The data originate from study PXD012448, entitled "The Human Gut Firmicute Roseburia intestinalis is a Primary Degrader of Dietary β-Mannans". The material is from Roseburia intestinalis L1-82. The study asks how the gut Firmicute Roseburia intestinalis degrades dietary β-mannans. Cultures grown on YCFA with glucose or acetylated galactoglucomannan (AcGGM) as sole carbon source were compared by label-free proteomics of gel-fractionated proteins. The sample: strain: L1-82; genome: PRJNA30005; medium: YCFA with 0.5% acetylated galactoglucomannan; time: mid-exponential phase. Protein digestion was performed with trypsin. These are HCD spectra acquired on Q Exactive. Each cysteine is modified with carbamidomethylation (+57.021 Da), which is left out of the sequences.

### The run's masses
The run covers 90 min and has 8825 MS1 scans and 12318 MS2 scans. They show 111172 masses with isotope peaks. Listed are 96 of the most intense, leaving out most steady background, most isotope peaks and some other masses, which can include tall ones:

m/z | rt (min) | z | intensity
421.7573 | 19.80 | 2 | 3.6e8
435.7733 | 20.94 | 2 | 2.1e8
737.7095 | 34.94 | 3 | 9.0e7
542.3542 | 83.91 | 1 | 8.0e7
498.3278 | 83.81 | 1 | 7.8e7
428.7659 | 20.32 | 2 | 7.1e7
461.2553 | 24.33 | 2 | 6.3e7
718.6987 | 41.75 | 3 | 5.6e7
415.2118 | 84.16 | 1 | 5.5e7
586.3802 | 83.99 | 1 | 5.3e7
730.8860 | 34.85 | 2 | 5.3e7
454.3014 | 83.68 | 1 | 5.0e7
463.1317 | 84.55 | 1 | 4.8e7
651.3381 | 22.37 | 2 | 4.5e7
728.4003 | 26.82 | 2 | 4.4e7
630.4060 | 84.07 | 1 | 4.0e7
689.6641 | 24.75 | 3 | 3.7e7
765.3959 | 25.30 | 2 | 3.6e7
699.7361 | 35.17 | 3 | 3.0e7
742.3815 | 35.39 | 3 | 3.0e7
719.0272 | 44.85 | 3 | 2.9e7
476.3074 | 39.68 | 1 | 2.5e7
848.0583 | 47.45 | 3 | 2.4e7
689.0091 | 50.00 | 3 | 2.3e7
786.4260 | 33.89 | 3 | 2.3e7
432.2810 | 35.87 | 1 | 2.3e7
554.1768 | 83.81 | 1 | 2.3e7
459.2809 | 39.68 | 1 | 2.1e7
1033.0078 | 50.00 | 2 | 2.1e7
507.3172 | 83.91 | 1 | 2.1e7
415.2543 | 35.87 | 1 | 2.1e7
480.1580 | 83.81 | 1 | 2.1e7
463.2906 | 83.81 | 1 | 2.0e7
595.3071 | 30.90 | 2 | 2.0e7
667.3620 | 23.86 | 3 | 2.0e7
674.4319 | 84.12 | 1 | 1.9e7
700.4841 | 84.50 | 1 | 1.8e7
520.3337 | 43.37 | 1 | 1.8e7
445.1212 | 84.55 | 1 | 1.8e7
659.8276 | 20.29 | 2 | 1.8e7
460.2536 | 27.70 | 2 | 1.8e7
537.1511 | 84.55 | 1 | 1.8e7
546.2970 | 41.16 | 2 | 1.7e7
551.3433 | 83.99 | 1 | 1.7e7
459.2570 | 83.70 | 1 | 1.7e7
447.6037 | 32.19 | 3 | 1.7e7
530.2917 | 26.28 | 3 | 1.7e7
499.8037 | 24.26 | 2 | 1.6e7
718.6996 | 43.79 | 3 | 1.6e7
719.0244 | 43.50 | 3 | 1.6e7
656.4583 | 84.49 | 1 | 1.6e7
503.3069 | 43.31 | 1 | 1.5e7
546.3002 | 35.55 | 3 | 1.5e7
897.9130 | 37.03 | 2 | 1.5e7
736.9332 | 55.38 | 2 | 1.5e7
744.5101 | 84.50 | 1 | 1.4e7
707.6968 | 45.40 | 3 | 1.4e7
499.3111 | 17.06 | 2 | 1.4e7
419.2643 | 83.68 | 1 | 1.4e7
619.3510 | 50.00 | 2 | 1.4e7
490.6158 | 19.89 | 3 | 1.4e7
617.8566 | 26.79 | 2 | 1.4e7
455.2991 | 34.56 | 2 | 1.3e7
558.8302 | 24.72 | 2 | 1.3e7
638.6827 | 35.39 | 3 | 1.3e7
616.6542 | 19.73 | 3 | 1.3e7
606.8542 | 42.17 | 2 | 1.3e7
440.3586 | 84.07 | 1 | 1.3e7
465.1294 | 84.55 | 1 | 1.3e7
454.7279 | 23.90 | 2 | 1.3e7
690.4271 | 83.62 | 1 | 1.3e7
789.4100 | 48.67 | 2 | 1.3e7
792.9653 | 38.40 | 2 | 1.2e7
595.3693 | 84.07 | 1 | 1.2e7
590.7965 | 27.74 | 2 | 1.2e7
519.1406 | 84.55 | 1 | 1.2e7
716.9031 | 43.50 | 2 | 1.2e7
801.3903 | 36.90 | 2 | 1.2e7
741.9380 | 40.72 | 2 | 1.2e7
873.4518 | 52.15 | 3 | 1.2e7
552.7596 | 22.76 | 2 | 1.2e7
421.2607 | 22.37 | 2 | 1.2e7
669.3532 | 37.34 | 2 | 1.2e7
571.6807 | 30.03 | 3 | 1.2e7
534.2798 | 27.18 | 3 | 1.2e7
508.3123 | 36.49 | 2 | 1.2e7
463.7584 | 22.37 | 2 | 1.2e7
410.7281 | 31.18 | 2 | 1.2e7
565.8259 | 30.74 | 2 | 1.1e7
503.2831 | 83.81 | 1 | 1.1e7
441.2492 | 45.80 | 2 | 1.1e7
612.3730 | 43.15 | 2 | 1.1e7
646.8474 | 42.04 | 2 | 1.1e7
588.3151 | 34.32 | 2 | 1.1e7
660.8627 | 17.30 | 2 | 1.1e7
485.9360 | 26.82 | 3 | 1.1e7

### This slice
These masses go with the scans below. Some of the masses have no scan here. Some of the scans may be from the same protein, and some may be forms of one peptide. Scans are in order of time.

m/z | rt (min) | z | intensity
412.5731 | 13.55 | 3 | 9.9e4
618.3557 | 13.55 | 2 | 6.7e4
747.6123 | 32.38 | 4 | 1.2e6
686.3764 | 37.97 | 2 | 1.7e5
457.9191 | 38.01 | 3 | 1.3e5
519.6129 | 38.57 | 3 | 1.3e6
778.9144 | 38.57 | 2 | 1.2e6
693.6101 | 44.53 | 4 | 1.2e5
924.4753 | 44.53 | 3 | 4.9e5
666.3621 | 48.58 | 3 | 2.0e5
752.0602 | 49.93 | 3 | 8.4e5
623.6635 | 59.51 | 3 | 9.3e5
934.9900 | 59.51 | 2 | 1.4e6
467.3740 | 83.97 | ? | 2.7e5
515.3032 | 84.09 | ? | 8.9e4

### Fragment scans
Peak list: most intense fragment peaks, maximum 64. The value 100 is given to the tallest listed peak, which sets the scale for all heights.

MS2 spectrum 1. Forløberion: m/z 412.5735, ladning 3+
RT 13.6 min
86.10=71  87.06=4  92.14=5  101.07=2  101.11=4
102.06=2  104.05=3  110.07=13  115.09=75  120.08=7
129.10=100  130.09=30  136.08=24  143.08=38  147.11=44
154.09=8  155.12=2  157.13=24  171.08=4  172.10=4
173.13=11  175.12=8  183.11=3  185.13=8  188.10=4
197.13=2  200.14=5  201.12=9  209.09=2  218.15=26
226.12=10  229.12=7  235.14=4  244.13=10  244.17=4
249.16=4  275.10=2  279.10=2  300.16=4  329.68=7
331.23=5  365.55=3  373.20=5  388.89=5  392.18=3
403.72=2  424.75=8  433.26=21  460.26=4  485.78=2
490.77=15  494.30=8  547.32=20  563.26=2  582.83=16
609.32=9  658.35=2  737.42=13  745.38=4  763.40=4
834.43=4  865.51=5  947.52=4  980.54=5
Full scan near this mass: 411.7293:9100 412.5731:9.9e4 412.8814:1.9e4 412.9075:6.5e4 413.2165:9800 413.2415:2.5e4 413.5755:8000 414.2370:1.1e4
What it could be: {"AALDKKDYLAK": "secure"}
From: Pyruvate:ferredoxin oxidoreductase (nifJ, C7GD83)
What each peak is: 147.11 is y1 | 218.15 is y2 | 331.23 is y3 | 494.30 is y4 | 609.32 is y5 | 737.42 is y6 | 865.51 is y7 | 433.26 is y7++ | 980.54 is y8 | 490.77 is y8++ | 547.32 is y9++ | 582.83 is y10++ | 388.89 is y10+++ | 143.08 is b2 | 129.10 is y1-H2O | 130.09 is y1-NH3 | 200.14 is y2-H2O | 201.12 is y2-NH3 | 424.75 is y7-NH3++ | 115.09 is a2 | 157.13 is internal AL-CO | 185.13 is internal AL | 229.12 is internal LD | 244.13 is internal DK | 279.10 is internal DY | 300.16 is internal ALD | 392.18 is internal DYL | 86.10 is immonium L/I | 101.11 is immonium K | 136.08 is immonium Y

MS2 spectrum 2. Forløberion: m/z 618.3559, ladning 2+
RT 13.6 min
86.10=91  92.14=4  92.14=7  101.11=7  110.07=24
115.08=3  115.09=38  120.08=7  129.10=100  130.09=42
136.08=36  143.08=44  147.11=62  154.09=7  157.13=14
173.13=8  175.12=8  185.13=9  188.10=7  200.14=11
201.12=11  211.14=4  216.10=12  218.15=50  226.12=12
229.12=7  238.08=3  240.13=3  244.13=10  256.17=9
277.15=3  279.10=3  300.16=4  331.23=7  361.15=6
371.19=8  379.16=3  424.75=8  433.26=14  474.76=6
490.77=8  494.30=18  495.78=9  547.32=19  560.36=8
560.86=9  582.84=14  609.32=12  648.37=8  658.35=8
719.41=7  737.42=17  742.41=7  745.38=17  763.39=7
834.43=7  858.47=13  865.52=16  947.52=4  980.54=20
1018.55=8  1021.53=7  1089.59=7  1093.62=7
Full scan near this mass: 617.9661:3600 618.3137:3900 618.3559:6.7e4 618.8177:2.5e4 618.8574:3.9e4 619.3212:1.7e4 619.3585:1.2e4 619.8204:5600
Same neutral mass as scan 1, in a different charge state and at about the same time. Shared peaks include that scan's y5, y6, y7, y7++, y8, y8++, y9++ and y10++.
What it could be: {"AALDKKDYLAK": "secure"}
From: Pyruvate:ferredoxin oxidoreductase (nifJ, C7GD83)
What each peak is: 147.11 is y1 | 218.15 is y2 | 331.23 is y3 | 494.30 is y4 | 609.32 is y5 | 737.42 is y6 | 865.52 is y7 | 433.26 is y7++ | 980.54 is y8 | 490.77 is y8++ | 1093.62 is y9 | 547.32 is y9++ | 582.84 is y10++ | 143.08 is b2 | 256.17 is b3 | 371.19 is b4 | 742.41 is b7 | 1018.55 is b9 | 1089.59 is b10 | 129.10 is y1-H2O | 130.09 is y1-NH3 | 200.14 is y2-H2O | 201.12 is y2-NH3 | 719.41 is y6-H2O | 424.75 is y7-NH3++ | 115.09 is a2 | 157.13 is internal AL-CO | 185.13 is internal AL | 229.12 is internal LD | 244.13 is internal DK | 277.15 is internal YL | 279.10 is internal DY | 300.16 is internal ALD | 86.10 is immonium L/I | 101.11 is immonium K | 136.08 is immonium Y

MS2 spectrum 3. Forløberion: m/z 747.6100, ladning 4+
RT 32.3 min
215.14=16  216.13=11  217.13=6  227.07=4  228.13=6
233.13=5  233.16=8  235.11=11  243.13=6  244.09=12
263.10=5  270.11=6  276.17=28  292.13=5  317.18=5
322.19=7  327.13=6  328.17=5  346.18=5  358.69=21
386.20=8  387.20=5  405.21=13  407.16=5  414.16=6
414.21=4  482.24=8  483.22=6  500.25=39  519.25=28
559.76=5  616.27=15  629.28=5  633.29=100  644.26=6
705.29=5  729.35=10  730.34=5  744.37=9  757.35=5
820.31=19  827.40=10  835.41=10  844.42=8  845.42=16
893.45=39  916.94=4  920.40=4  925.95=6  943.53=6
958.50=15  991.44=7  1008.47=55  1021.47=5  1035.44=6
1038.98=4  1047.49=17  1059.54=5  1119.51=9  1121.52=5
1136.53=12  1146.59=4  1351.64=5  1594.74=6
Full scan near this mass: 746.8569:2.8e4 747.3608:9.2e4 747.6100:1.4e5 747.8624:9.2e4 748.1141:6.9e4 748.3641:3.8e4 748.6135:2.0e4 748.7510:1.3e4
What it could be: {"AEGKNPFTLTSKPGDGSYQDFLNNETR via the M+1 peak": "secure"}
From: Pyruvate:ferredoxin oxidoreductase (nifJ, C7GD83)
What each peak is: 276.17 is y2 | 405.21 is y3 | 519.25 is y4 | 633.29 is y5 | 893.45 is y7 | 1008.47 is y8 | 1136.53 is y9 | 386.20 is b4 | 500.25 is b5 | 744.37 is b7 | 845.42 is b8 | 958.50 is b9 | 1059.54 is b10 | 1146.59 is b11 | 844.42 is b17++ | 925.95 is b18++ | 1047.49 is b20++ | 387.20 is y3-H2O | 616.27 is y5-NH3 | 729.35 is y6-NH3 | 991.44 is y8-NH3 | 1119.51 is y9-NH3 | 559.76 is y9-H2O++ | 482.24 is b5-H2O | 483.22 is b5-NH3 | 827.40 is b8-H2O | 414.21 is b8-H2O++ | 835.41 is b17-H2O++ | 916.94 is b18-H2O++ | 1038.98 is b20-NH3++ | 215.14 is internal TL | 216.13 is internal SK | 228.13 is internal LN | 235.11 is internal DF-CO | 244.09 is internal QD | 263.10 is internal DF | 270.11 is internal PGD | 292.13 is internal YQ | 317.18 is internal TSK | 327.13 is internal PGDG | 328.17 is internal PFT-H2O | 346.18 is internal PFT | 407.16 is internal YQD | 414.16 is internal PGDGS

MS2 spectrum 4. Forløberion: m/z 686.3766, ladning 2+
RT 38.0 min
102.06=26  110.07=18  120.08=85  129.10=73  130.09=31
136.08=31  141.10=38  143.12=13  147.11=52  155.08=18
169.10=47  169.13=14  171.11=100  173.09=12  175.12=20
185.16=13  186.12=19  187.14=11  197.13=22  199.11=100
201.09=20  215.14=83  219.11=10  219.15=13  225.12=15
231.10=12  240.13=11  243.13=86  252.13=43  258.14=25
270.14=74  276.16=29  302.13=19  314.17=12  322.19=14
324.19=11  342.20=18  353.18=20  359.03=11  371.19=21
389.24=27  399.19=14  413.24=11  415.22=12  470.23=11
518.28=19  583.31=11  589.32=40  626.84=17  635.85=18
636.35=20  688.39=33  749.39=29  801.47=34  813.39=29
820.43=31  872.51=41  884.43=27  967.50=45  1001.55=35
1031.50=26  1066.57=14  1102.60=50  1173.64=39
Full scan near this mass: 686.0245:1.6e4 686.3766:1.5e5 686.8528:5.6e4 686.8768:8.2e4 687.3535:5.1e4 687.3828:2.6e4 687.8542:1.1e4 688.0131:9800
What it could be: {"TPATEALVAELEK": "secure"}
From: Pyruvate:ferredoxin oxidoreductase (nifJ, C7GD83)
What each peak is: 147.11 is y1 | 276.16 is y2 | 389.24 is y3 | 518.28 is y4 | 589.32 is y5 | 688.39 is y6 | 801.47 is y7 | 872.51 is y8 | 1001.55 is y9 | 1102.60 is y10 | 1173.64 is y11 | 635.85 is y12++ | 199.11 is b2 | 270.14 is b3 | 371.19 is b4 | 129.10 is y1-H2O | 130.09 is y1-NH3 | 258.14 is y2-H2O | 626.84 is y12-H2O++ | 252.13 is b3-H2O | 353.18 is b4-H2O | 171.11 is a2 | 141.10 is internal PA-CO | 155.08 is internal AT-H2O | 169.10 is internal PA | 173.09 is internal AT | 201.09 is internal EA | 215.14 is internal EL-CO | 225.12 is internal EL-H2O | 231.10 is internal TE | 243.13 is internal EL | 302.13 is internal ATE | 314.17 is internal EAL | 399.19 is internal PATE | 413.24 is internal EALV | 415.22 is internal TEAL | 470.23 is internal PATEA | 583.31 is internal PATEAL | 102.06 is immonium E | 636.35 is y12++ isotope

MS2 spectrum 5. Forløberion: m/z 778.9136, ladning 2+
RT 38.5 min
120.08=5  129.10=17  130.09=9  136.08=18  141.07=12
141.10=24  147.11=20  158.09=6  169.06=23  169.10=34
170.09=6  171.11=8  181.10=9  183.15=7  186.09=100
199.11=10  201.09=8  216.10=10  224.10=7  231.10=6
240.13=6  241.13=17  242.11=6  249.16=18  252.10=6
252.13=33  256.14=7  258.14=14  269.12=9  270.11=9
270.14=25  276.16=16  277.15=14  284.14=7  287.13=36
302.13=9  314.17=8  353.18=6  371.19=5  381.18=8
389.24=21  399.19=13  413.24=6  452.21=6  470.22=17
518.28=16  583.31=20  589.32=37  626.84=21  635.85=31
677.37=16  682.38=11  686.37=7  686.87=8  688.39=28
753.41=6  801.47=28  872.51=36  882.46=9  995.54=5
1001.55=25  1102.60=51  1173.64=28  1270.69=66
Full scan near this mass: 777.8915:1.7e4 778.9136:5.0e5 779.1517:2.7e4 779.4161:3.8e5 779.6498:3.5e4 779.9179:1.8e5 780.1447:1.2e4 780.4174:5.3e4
Relative to scan 4, the neutral mass is about 185.07 Da heavier. The peaks in common include scan 4's y5, y6, y7, y8, y9, y10, y11 and y12++.
What it could be: {"ANTPATEALVAELEK": "secure"}
From: Pyruvate:ferredoxin oxidoreductase (nifJ, C7GD83)
What each peak is: 147.11 is y1 | 276.16 is y2 | 389.24 is y3 | 518.28 is y4 | 589.32 is y5 | 688.39 is y6 | 801.47 is y7 | 872.51 is y8 | 1001.55 is y9 | 1102.60 is y10 | 1173.64 is y11 | 1270.69 is y12 | 635.85 is y12++ | 686.37 is y13++ | 186.09 is b2 | 287.13 is b3 | 129.10 is y1-H2O | 130.09 is y1-NH3 | 258.14 is y2-H2O | 626.84 is y12-H2O++ | 677.37 is y13-H2O++ | 169.06 is b2-NH3 | 269.12 is b3-H2O | 270.11 is b3-NH3 | 158.09 is a2 | 141.10 is internal PA-CO | 169.10 is internal PA | 171.11 is internal VA | 181.10 is internal TP-H2O | 199.11 is internal TP | 201.09 is internal EA | 216.10 is internal NT | 231.10 is internal TE | 252.13 is internal TPA-H2O | 270.14 is internal TPA | 302.13 is internal ATE | 314.17 is internal EAL | 371.19 is internal TPAT | 399.19 is internal PATE | 413.24 is internal EALV | 470.22 is internal PATEA | 583.31 is internal PATEAL | 686.87 is y13++ isotope

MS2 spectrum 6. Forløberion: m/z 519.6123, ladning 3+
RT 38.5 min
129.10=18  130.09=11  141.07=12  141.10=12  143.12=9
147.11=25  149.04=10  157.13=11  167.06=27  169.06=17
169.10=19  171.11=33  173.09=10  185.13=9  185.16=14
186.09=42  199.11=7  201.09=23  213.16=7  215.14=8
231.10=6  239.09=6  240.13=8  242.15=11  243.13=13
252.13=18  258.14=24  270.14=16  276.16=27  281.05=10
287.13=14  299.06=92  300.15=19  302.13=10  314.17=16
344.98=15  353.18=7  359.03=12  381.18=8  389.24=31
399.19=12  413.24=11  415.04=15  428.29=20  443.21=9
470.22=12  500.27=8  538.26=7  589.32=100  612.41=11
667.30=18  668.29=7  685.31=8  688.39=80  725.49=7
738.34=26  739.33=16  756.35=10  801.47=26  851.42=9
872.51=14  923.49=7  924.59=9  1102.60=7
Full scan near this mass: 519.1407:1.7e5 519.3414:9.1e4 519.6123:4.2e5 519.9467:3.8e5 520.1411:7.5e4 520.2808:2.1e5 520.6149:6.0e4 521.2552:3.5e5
The same neutral mass as scan 5, at another charge and at about the same time. The peaks in common include scan 5's y1, y2, y3, y5, y6, y7, y8 and y10.
What it could be: {"ANTPATEALVAELEK": "secure"}
From: Pyruvate:ferredoxin oxidoreductase (nifJ, C7GD83)
What each peak is: 147.11 is y1 | 276.16 is y2 | 389.24 is y3 | 589.32 is y5 | 688.39 is y6 | 801.47 is y7 | 872.51 is y8 | 1102.60 is y10 | 186.09 is b2 | 287.13 is b3 | 685.31 is b7 | 756.35 is b8 | 129.10 is y1-H2O | 130.09 is y1-NH3 | 258.14 is y2-H2O | 500.27 is y4-H2O | 169.06 is b2-NH3 | 538.26 is b6-H2O | 667.30 is b7-H2O | 668.29 is b7-NH3 | 738.34 is b8-H2O | 739.33 is b8-NH3 | 851.42 is b9-H2O | 141.10 is internal PA-CO | 143.12 is internal VA-CO | 157.13 is internal AL-CO | 169.10 is internal PA | 171.11 is internal VA | 173.09 is internal AT | 185.13 is internal AL | 185.16 is internal LV-CO | 199.11 is internal TP | 201.09 is internal EA | 213.16 is internal LV | 215.14 is internal EL-CO | 231.10 is internal TE | 243.13 is internal EL | 252.13 is internal TPA-H2O | 270.14 is internal TPA | 300.15 is internal VAE | 302.13 is internal ATE | 314.17 is internal EAL | 399.19 is internal PATE | 413.24 is internal EALV | 443.21 is internal AELE | 470.22 is internal PATEA

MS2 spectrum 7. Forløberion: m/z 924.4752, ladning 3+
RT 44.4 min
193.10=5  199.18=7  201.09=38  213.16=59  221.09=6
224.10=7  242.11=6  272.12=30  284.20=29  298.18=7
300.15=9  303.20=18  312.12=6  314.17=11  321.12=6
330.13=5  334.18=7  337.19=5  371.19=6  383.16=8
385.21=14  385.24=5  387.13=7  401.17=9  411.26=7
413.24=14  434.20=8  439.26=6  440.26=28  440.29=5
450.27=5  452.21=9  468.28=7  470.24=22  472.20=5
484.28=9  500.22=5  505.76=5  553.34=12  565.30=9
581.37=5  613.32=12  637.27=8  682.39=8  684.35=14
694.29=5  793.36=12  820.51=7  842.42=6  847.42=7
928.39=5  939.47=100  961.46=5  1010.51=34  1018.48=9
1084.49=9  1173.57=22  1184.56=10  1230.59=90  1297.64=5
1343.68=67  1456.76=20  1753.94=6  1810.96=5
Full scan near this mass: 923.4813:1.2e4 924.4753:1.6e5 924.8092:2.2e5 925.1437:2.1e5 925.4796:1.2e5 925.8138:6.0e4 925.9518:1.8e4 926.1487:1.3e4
What it could be: {"VLAEAEAYNGPSLIIGYAPCELHGVK": "secure"}
From: Pyruvate:ferredoxin oxidoreductase (nifJ, C7GD83)
What each peak is: 303.20 is y3 | 440.26 is y4 | 553.34 is y5 | 682.39 is y6 | 842.42 is y7 | 939.47 is y8 | 470.24 is y8++ | 1010.51 is y9 | 505.76 is y9++ | 1173.57 is y10 | 1230.59 is y11 | 1343.68 is y12 | 1456.76 is y13 | 1753.94 is y16 | 1810.96 is y17 | 213.16 is b2 | 284.20 is b3 | 413.24 is b4 | 484.28 is b5 | 613.32 is b6 | 684.35 is b7 | 847.42 is b8 | 961.46 is b9 | 1018.48 is b10 | 1184.56 is b12-H2O | 1297.64 is b13-H2O | 385.24 is a4 | 193.10 is internal GY-CO | 201.09 is internal AE | 221.09 is internal GY | 224.10 is internal GPS-H2O | 242.11 is internal GPS | 272.12 is internal AEA | 298.18 is internal PSL | 312.12 is internal EAE-H2O | 314.17 is internal LAE | 330.13 is internal EAE | 334.18 is internal IGY | 385.21 is internal LAEA | 387.13 is internal PCE | 401.17 is internal AEAE | 411.26 is internal PSLI | 500.22 is internal PCEL | 581.37 is internal PSLIIG | 637.27 is internal PCELH | 694.29 is internal PCELHG

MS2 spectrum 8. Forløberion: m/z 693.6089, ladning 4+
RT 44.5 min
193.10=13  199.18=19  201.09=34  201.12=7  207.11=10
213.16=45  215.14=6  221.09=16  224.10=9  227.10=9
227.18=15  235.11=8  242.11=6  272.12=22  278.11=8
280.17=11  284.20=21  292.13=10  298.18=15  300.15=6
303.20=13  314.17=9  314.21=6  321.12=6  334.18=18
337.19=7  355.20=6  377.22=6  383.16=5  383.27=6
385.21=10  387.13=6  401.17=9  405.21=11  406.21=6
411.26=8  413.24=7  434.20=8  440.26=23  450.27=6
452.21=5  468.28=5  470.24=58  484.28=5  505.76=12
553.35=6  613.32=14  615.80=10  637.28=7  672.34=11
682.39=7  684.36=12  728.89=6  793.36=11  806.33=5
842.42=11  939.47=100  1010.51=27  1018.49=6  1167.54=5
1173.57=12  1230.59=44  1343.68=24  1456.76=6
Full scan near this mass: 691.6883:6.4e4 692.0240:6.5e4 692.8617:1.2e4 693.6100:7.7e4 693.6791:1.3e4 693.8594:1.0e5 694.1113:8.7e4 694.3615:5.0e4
Same neutral mass as scan 7, at another charge and at about the same time. Shared peaks include that scan's y8, y8++, y9, y9++, y10, y11, y12 and y13.
What it could be: {"VLAEAEAYNGPSLIIGYAPCELHGVK": "secure"}
From: Pyruvate:ferredoxin oxidoreductase (nifJ, C7GD83)
What each peak is: 303.20 is y3 | 440.26 is y4 | 553.35 is y5 | 682.39 is y6 | 842.42 is y7 | 939.47 is y8 | 470.24 is y8++ | 1010.51 is y9 | 505.76 is y9++ | 1173.57 is y10 | 1230.59 is y11 | 615.80 is y11++ | 1343.68 is y12 | 672.34 is y12++ | 1456.76 is y13 | 213.16 is b2 | 284.20 is b3 | 413.24 is b4 | 484.28 is b5 | 613.32 is b6 | 684.36 is b7 | 1018.49 is b10 | 193.10 is internal GY-CO | 199.18 is internal LI-CO | 201.09 is internal AE | 201.12 is internal SL | 207.11 is internal AY-CO | 221.09 is internal GY | 224.10 is internal GPS-H2O | 227.18 is internal LI | 235.11 is internal AY | 242.11 is internal GPS | 272.12 is internal AEA | 278.11 is internal YN | 280.17 is internal PSL-H2O | 292.13 is internal GYA | 298.18 is internal PSL | 314.17 is internal LAE | 314.21 is internal SLI | 334.18 is internal IGY | 355.20 is internal GPSL | 385.21 is internal LAEA | 387.13 is internal PCE | 401.17 is internal AEAE | 405.21 is internal IGYA | 411.26 is internal PSLI | 637.28 is internal PCELH

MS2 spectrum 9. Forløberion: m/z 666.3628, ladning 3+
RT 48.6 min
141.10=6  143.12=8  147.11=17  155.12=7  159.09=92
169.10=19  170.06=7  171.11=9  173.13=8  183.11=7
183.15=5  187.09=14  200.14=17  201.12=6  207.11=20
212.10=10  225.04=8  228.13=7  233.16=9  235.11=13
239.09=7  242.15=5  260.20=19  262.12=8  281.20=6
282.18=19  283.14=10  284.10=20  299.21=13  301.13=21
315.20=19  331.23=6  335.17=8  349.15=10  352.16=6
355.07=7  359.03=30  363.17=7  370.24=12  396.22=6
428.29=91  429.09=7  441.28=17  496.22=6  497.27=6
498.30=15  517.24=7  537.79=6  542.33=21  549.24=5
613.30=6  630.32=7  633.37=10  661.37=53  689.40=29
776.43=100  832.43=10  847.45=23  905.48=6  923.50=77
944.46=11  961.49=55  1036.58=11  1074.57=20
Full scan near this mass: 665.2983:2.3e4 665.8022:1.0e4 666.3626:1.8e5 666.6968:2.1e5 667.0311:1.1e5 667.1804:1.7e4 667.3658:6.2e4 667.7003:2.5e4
What it could be: {"KAVAAGYWNLFSFNPALK": "secure"}
From: Pyruvate:ferredoxin oxidoreductase (nifJ, C7GD83)
What each peak is: 147.11 is y1 | 260.20 is y2 | 331.23 is y3 | 428.29 is y4 | 542.33 is y5 | 689.40 is y6 | 776.43 is y7 | 923.50 is y8 | 1036.58 is y9 | 200.14 is b2 | 299.21 is b3 | 370.24 is b4 | 441.28 is b5 | 498.30 is b6 | 661.37 is b7 | 847.45 is b8 | 961.49 is b9 | 1074.57 is b10 | 537.79 is b10++ | 905.48 is y8-H2O | 183.11 is b2-NH3 | 281.20 is b3-H2O | 282.18 is b3-NH3 | 141.10 is b3-H2O++ | 944.46 is b9-NH3 | 633.37 is a7 | 143.12 is internal AV-CO | 169.10 is internal PA | 171.11 is internal AV | 207.11 is internal FS-CO | 212.10 is internal NP | 228.13 is internal NL | 235.11 is internal FS | 242.15 is internal AVA | 262.12 is internal FN | 283.14 is internal NPA | 301.13 is internal WN | 349.15 is internal SFN | 363.17 is internal AAGY | 396.22 is internal NPAL | 496.22 is internal FSFN | 159.09 is immonium W

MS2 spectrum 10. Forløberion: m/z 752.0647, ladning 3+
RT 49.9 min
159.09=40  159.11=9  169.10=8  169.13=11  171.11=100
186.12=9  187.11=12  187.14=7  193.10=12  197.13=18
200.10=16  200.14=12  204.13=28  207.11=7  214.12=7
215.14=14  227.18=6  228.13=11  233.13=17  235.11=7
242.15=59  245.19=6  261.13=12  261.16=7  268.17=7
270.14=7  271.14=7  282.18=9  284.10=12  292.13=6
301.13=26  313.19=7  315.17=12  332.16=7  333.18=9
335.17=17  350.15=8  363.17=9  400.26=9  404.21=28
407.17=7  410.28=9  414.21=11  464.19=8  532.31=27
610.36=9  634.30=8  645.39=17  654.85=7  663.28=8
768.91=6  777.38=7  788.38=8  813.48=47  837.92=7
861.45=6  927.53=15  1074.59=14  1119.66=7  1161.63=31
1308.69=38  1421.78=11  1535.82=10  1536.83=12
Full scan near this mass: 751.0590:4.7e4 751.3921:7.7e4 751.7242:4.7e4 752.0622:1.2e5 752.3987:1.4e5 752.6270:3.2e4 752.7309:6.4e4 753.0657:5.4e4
What it could be: {"AVAAGYWNLFSFNPALKAEGK": "secure"}
From: Pyruvate:ferredoxin oxidoreductase (nifJ, C7GD83)
What each peak is: 204.13 is y2 | 333.18 is y3 | 404.21 is y4 | 532.31 is y5 | 645.39 is y6 | 813.48 is y8 | 927.53 is y9 | 1074.59 is y10 | 1161.63 is y11 | 1308.69 is y12 | 654.85 is y12++ | 1421.78 is y13 | 1535.82 is y14 | 861.45 is y15++ | 171.11 is b2 | 242.15 is b3 | 313.19 is b4 | 186.12 is y2-H2O | 187.11 is y2-NH3 | 315.17 is y3-H2O | 169.10 is internal PA | 200.10 is internal AAG | 200.14 is internal KA | 207.11 is internal FS-CO | 228.13 is internal NL | 235.11 is internal FS | 261.16 is internal LF | 282.18 is internal PAL | 292.13 is internal AGY | 301.13 is internal WN | 350.15 is internal YW | 363.17 is internal AAGY | 407.17 is internal GYW | 410.28 is internal PALK | 414.21 is internal WNL | 464.19 is internal YWN | 610.36 is internal PALKAE | 159.09 is immonium W | 1536.83 is y14 isotope

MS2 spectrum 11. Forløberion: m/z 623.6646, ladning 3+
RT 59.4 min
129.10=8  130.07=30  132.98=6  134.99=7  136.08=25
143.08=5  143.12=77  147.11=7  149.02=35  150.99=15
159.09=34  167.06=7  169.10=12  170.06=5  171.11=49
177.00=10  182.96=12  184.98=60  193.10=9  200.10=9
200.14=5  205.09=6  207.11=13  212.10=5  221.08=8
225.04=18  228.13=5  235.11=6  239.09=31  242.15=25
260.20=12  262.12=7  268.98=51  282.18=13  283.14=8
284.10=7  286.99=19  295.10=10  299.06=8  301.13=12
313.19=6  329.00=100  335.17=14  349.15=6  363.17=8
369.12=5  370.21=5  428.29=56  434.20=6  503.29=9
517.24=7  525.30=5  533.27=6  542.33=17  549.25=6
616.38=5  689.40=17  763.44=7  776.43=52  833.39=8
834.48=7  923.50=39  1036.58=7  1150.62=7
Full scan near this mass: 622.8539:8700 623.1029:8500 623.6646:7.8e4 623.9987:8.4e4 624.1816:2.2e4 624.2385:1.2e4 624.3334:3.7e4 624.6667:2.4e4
Compared with scan 9, the neutral mass is about 128.09 Da lighter. Recurring here: that scan's y1, y2, y4, y5, y6, y7, y8 and y9. Shifted by that mass: scan 9's b3 to 171.11 (b2 here), b4 to 242.15 (b3 here), b5 to 313.19 (b4 here), b6 to 370.21 (b5 here), b7 to 533.27 (b6 here).
What it could be: {"AVAAGYWNLFSFNPALK": "secure"}
From: Pyruvate:ferredoxin oxidoreductase (nifJ, C7GD83)
What each peak is: 147.11 is y1 | 260.20 is y2 | 428.29 is y4 | 542.33 is y5 | 689.40 is y6 | 776.43 is y7 | 923.50 is y8 | 1036.58 is y9 | 1150.62 is y10 | 171.11 is b2 | 242.15 is b3 | 313.19 is b4 | 370.21 is b5 | 533.27 is b6 | 833.39 is b8 | 129.10 is y1-H2O | 525.30 is y5-NH3 | 143.12 is a2 | 143.08 is internal AA | 169.10 is internal PA | 200.10 is internal AAG | 200.14 is internal NL-CO | 207.11 is internal FS-CO | 212.10 is internal NP | 228.13 is internal NL | 235.11 is internal FS | 262.12 is internal FN | 282.18 is internal PAL | 283.14 is internal NPA | 301.13 is internal WN | 349.15 is internal SFN | 363.17 is internal AAGY | 136.08 is immonium Y | 159.09 is immonium W

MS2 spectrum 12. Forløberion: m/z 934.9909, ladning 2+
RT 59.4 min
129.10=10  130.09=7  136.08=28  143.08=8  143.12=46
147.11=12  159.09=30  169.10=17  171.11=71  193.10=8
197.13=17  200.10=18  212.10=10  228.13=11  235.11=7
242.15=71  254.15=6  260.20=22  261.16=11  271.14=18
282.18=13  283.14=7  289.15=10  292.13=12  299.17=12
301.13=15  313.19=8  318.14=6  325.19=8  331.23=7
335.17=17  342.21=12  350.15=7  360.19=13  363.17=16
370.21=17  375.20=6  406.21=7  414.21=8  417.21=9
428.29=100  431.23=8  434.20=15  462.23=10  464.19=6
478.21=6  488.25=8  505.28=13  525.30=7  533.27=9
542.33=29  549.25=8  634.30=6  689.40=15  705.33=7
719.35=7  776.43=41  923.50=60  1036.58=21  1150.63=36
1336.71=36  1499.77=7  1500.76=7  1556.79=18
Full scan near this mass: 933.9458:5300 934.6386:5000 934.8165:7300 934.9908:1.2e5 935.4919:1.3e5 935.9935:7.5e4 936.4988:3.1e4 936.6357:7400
Same neutral mass as scan 11, in a different charge state and at about the same time. Recurring here: scan 11's y2, y4, y5, y6, y7, y8, y9 and y10.
What it could be: {"AVAAGYWNLFSFNPALK": "secure"}
From: Pyruvate:ferredoxin oxidoreductase (nifJ, C7GD83)
What each peak is: 147.11 is y1 | 260.20 is y2 | 331.23 is y3 | 428.29 is y4 | 542.33 is y5 | 689.40 is y6 | 776.43 is y7 | 923.50 is y8 | 1036.58 is y9 | 1150.63 is y10 | 1336.71 is y11 | 1499.77 is y12 | 1556.79 is y13 | 171.11 is b2 | 242.15 is b3 | 313.19 is b4 | 370.21 is b5 | 533.27 is b6 | 719.35 is b7 | 129.10 is y1-H2O | 130.09 is y1-NH3 | 525.30 is y5-NH3 | 143.12 is a2 | 342.21 is a5 | 505.28 is a6 | 143.08 is internal AA | 169.10 is internal PA | 200.10 is internal AAG | 212.10 is internal NP | 228.13 is internal NL | 235.11 is internal FS | 261.16 is internal LF | 282.18 is internal PAL | 283.14 is internal NPA | 292.13 is internal AGY | 299.17 is internal VAAG | 301.13 is internal WN | 350.15 is internal YW | 363.17 is internal AAGY | 375.20 is internal NLF | 414.21 is internal WNL | 462.23 is internal NLFS | 464.19 is internal YWN | 478.21 is internal AGYW | 136.08 is immonium Y | 159.09 is immonium W | 1500.76 is y12 isotope

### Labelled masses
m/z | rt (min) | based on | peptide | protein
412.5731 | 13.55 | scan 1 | AALDKKDYLAK | nifJ
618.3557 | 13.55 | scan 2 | AALDKKDYLAK | nifJ
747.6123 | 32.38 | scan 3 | AEGKNPFTLTSKPGDGSYQDFLNNETR via the M+1 peak | nifJ
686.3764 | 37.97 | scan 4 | TPATEALVAELEK | nifJ
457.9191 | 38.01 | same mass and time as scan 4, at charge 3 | TPATEALVAELEK | nifJ
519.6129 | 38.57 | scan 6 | ANTPATEALVAELEK | nifJ
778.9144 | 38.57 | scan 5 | ANTPATEALVAELEK | nifJ
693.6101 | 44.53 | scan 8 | VLAEAEAYNGPSLIIGYAPCELHGVK | nifJ
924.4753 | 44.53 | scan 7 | VLAEAEAYNGPSLIIGYAPCELHGVK | nifJ
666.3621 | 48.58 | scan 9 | KAVAAGYWNLFSFNPALK | nifJ
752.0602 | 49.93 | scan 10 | AVAAGYWNLFSFNPALKAEGK | nifJ
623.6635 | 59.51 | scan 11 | AVAAGYWNLFSFNPALK | nifJ
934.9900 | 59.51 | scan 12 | AVAAGYWNLFSFNPALK | nifJ
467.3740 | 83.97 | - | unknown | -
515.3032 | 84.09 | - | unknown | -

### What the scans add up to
- Scans 1, 2, 3, 4, 5, 6, 7, 8, 9, 10, 11 and 12: 8 peptides of Pyruvate:ferredoxin oxidoreductase (nifJ, C7GD83). These scans cover residues 929-943, 954-964, 1062-1087 and 1099-1143 of its 1181 residues.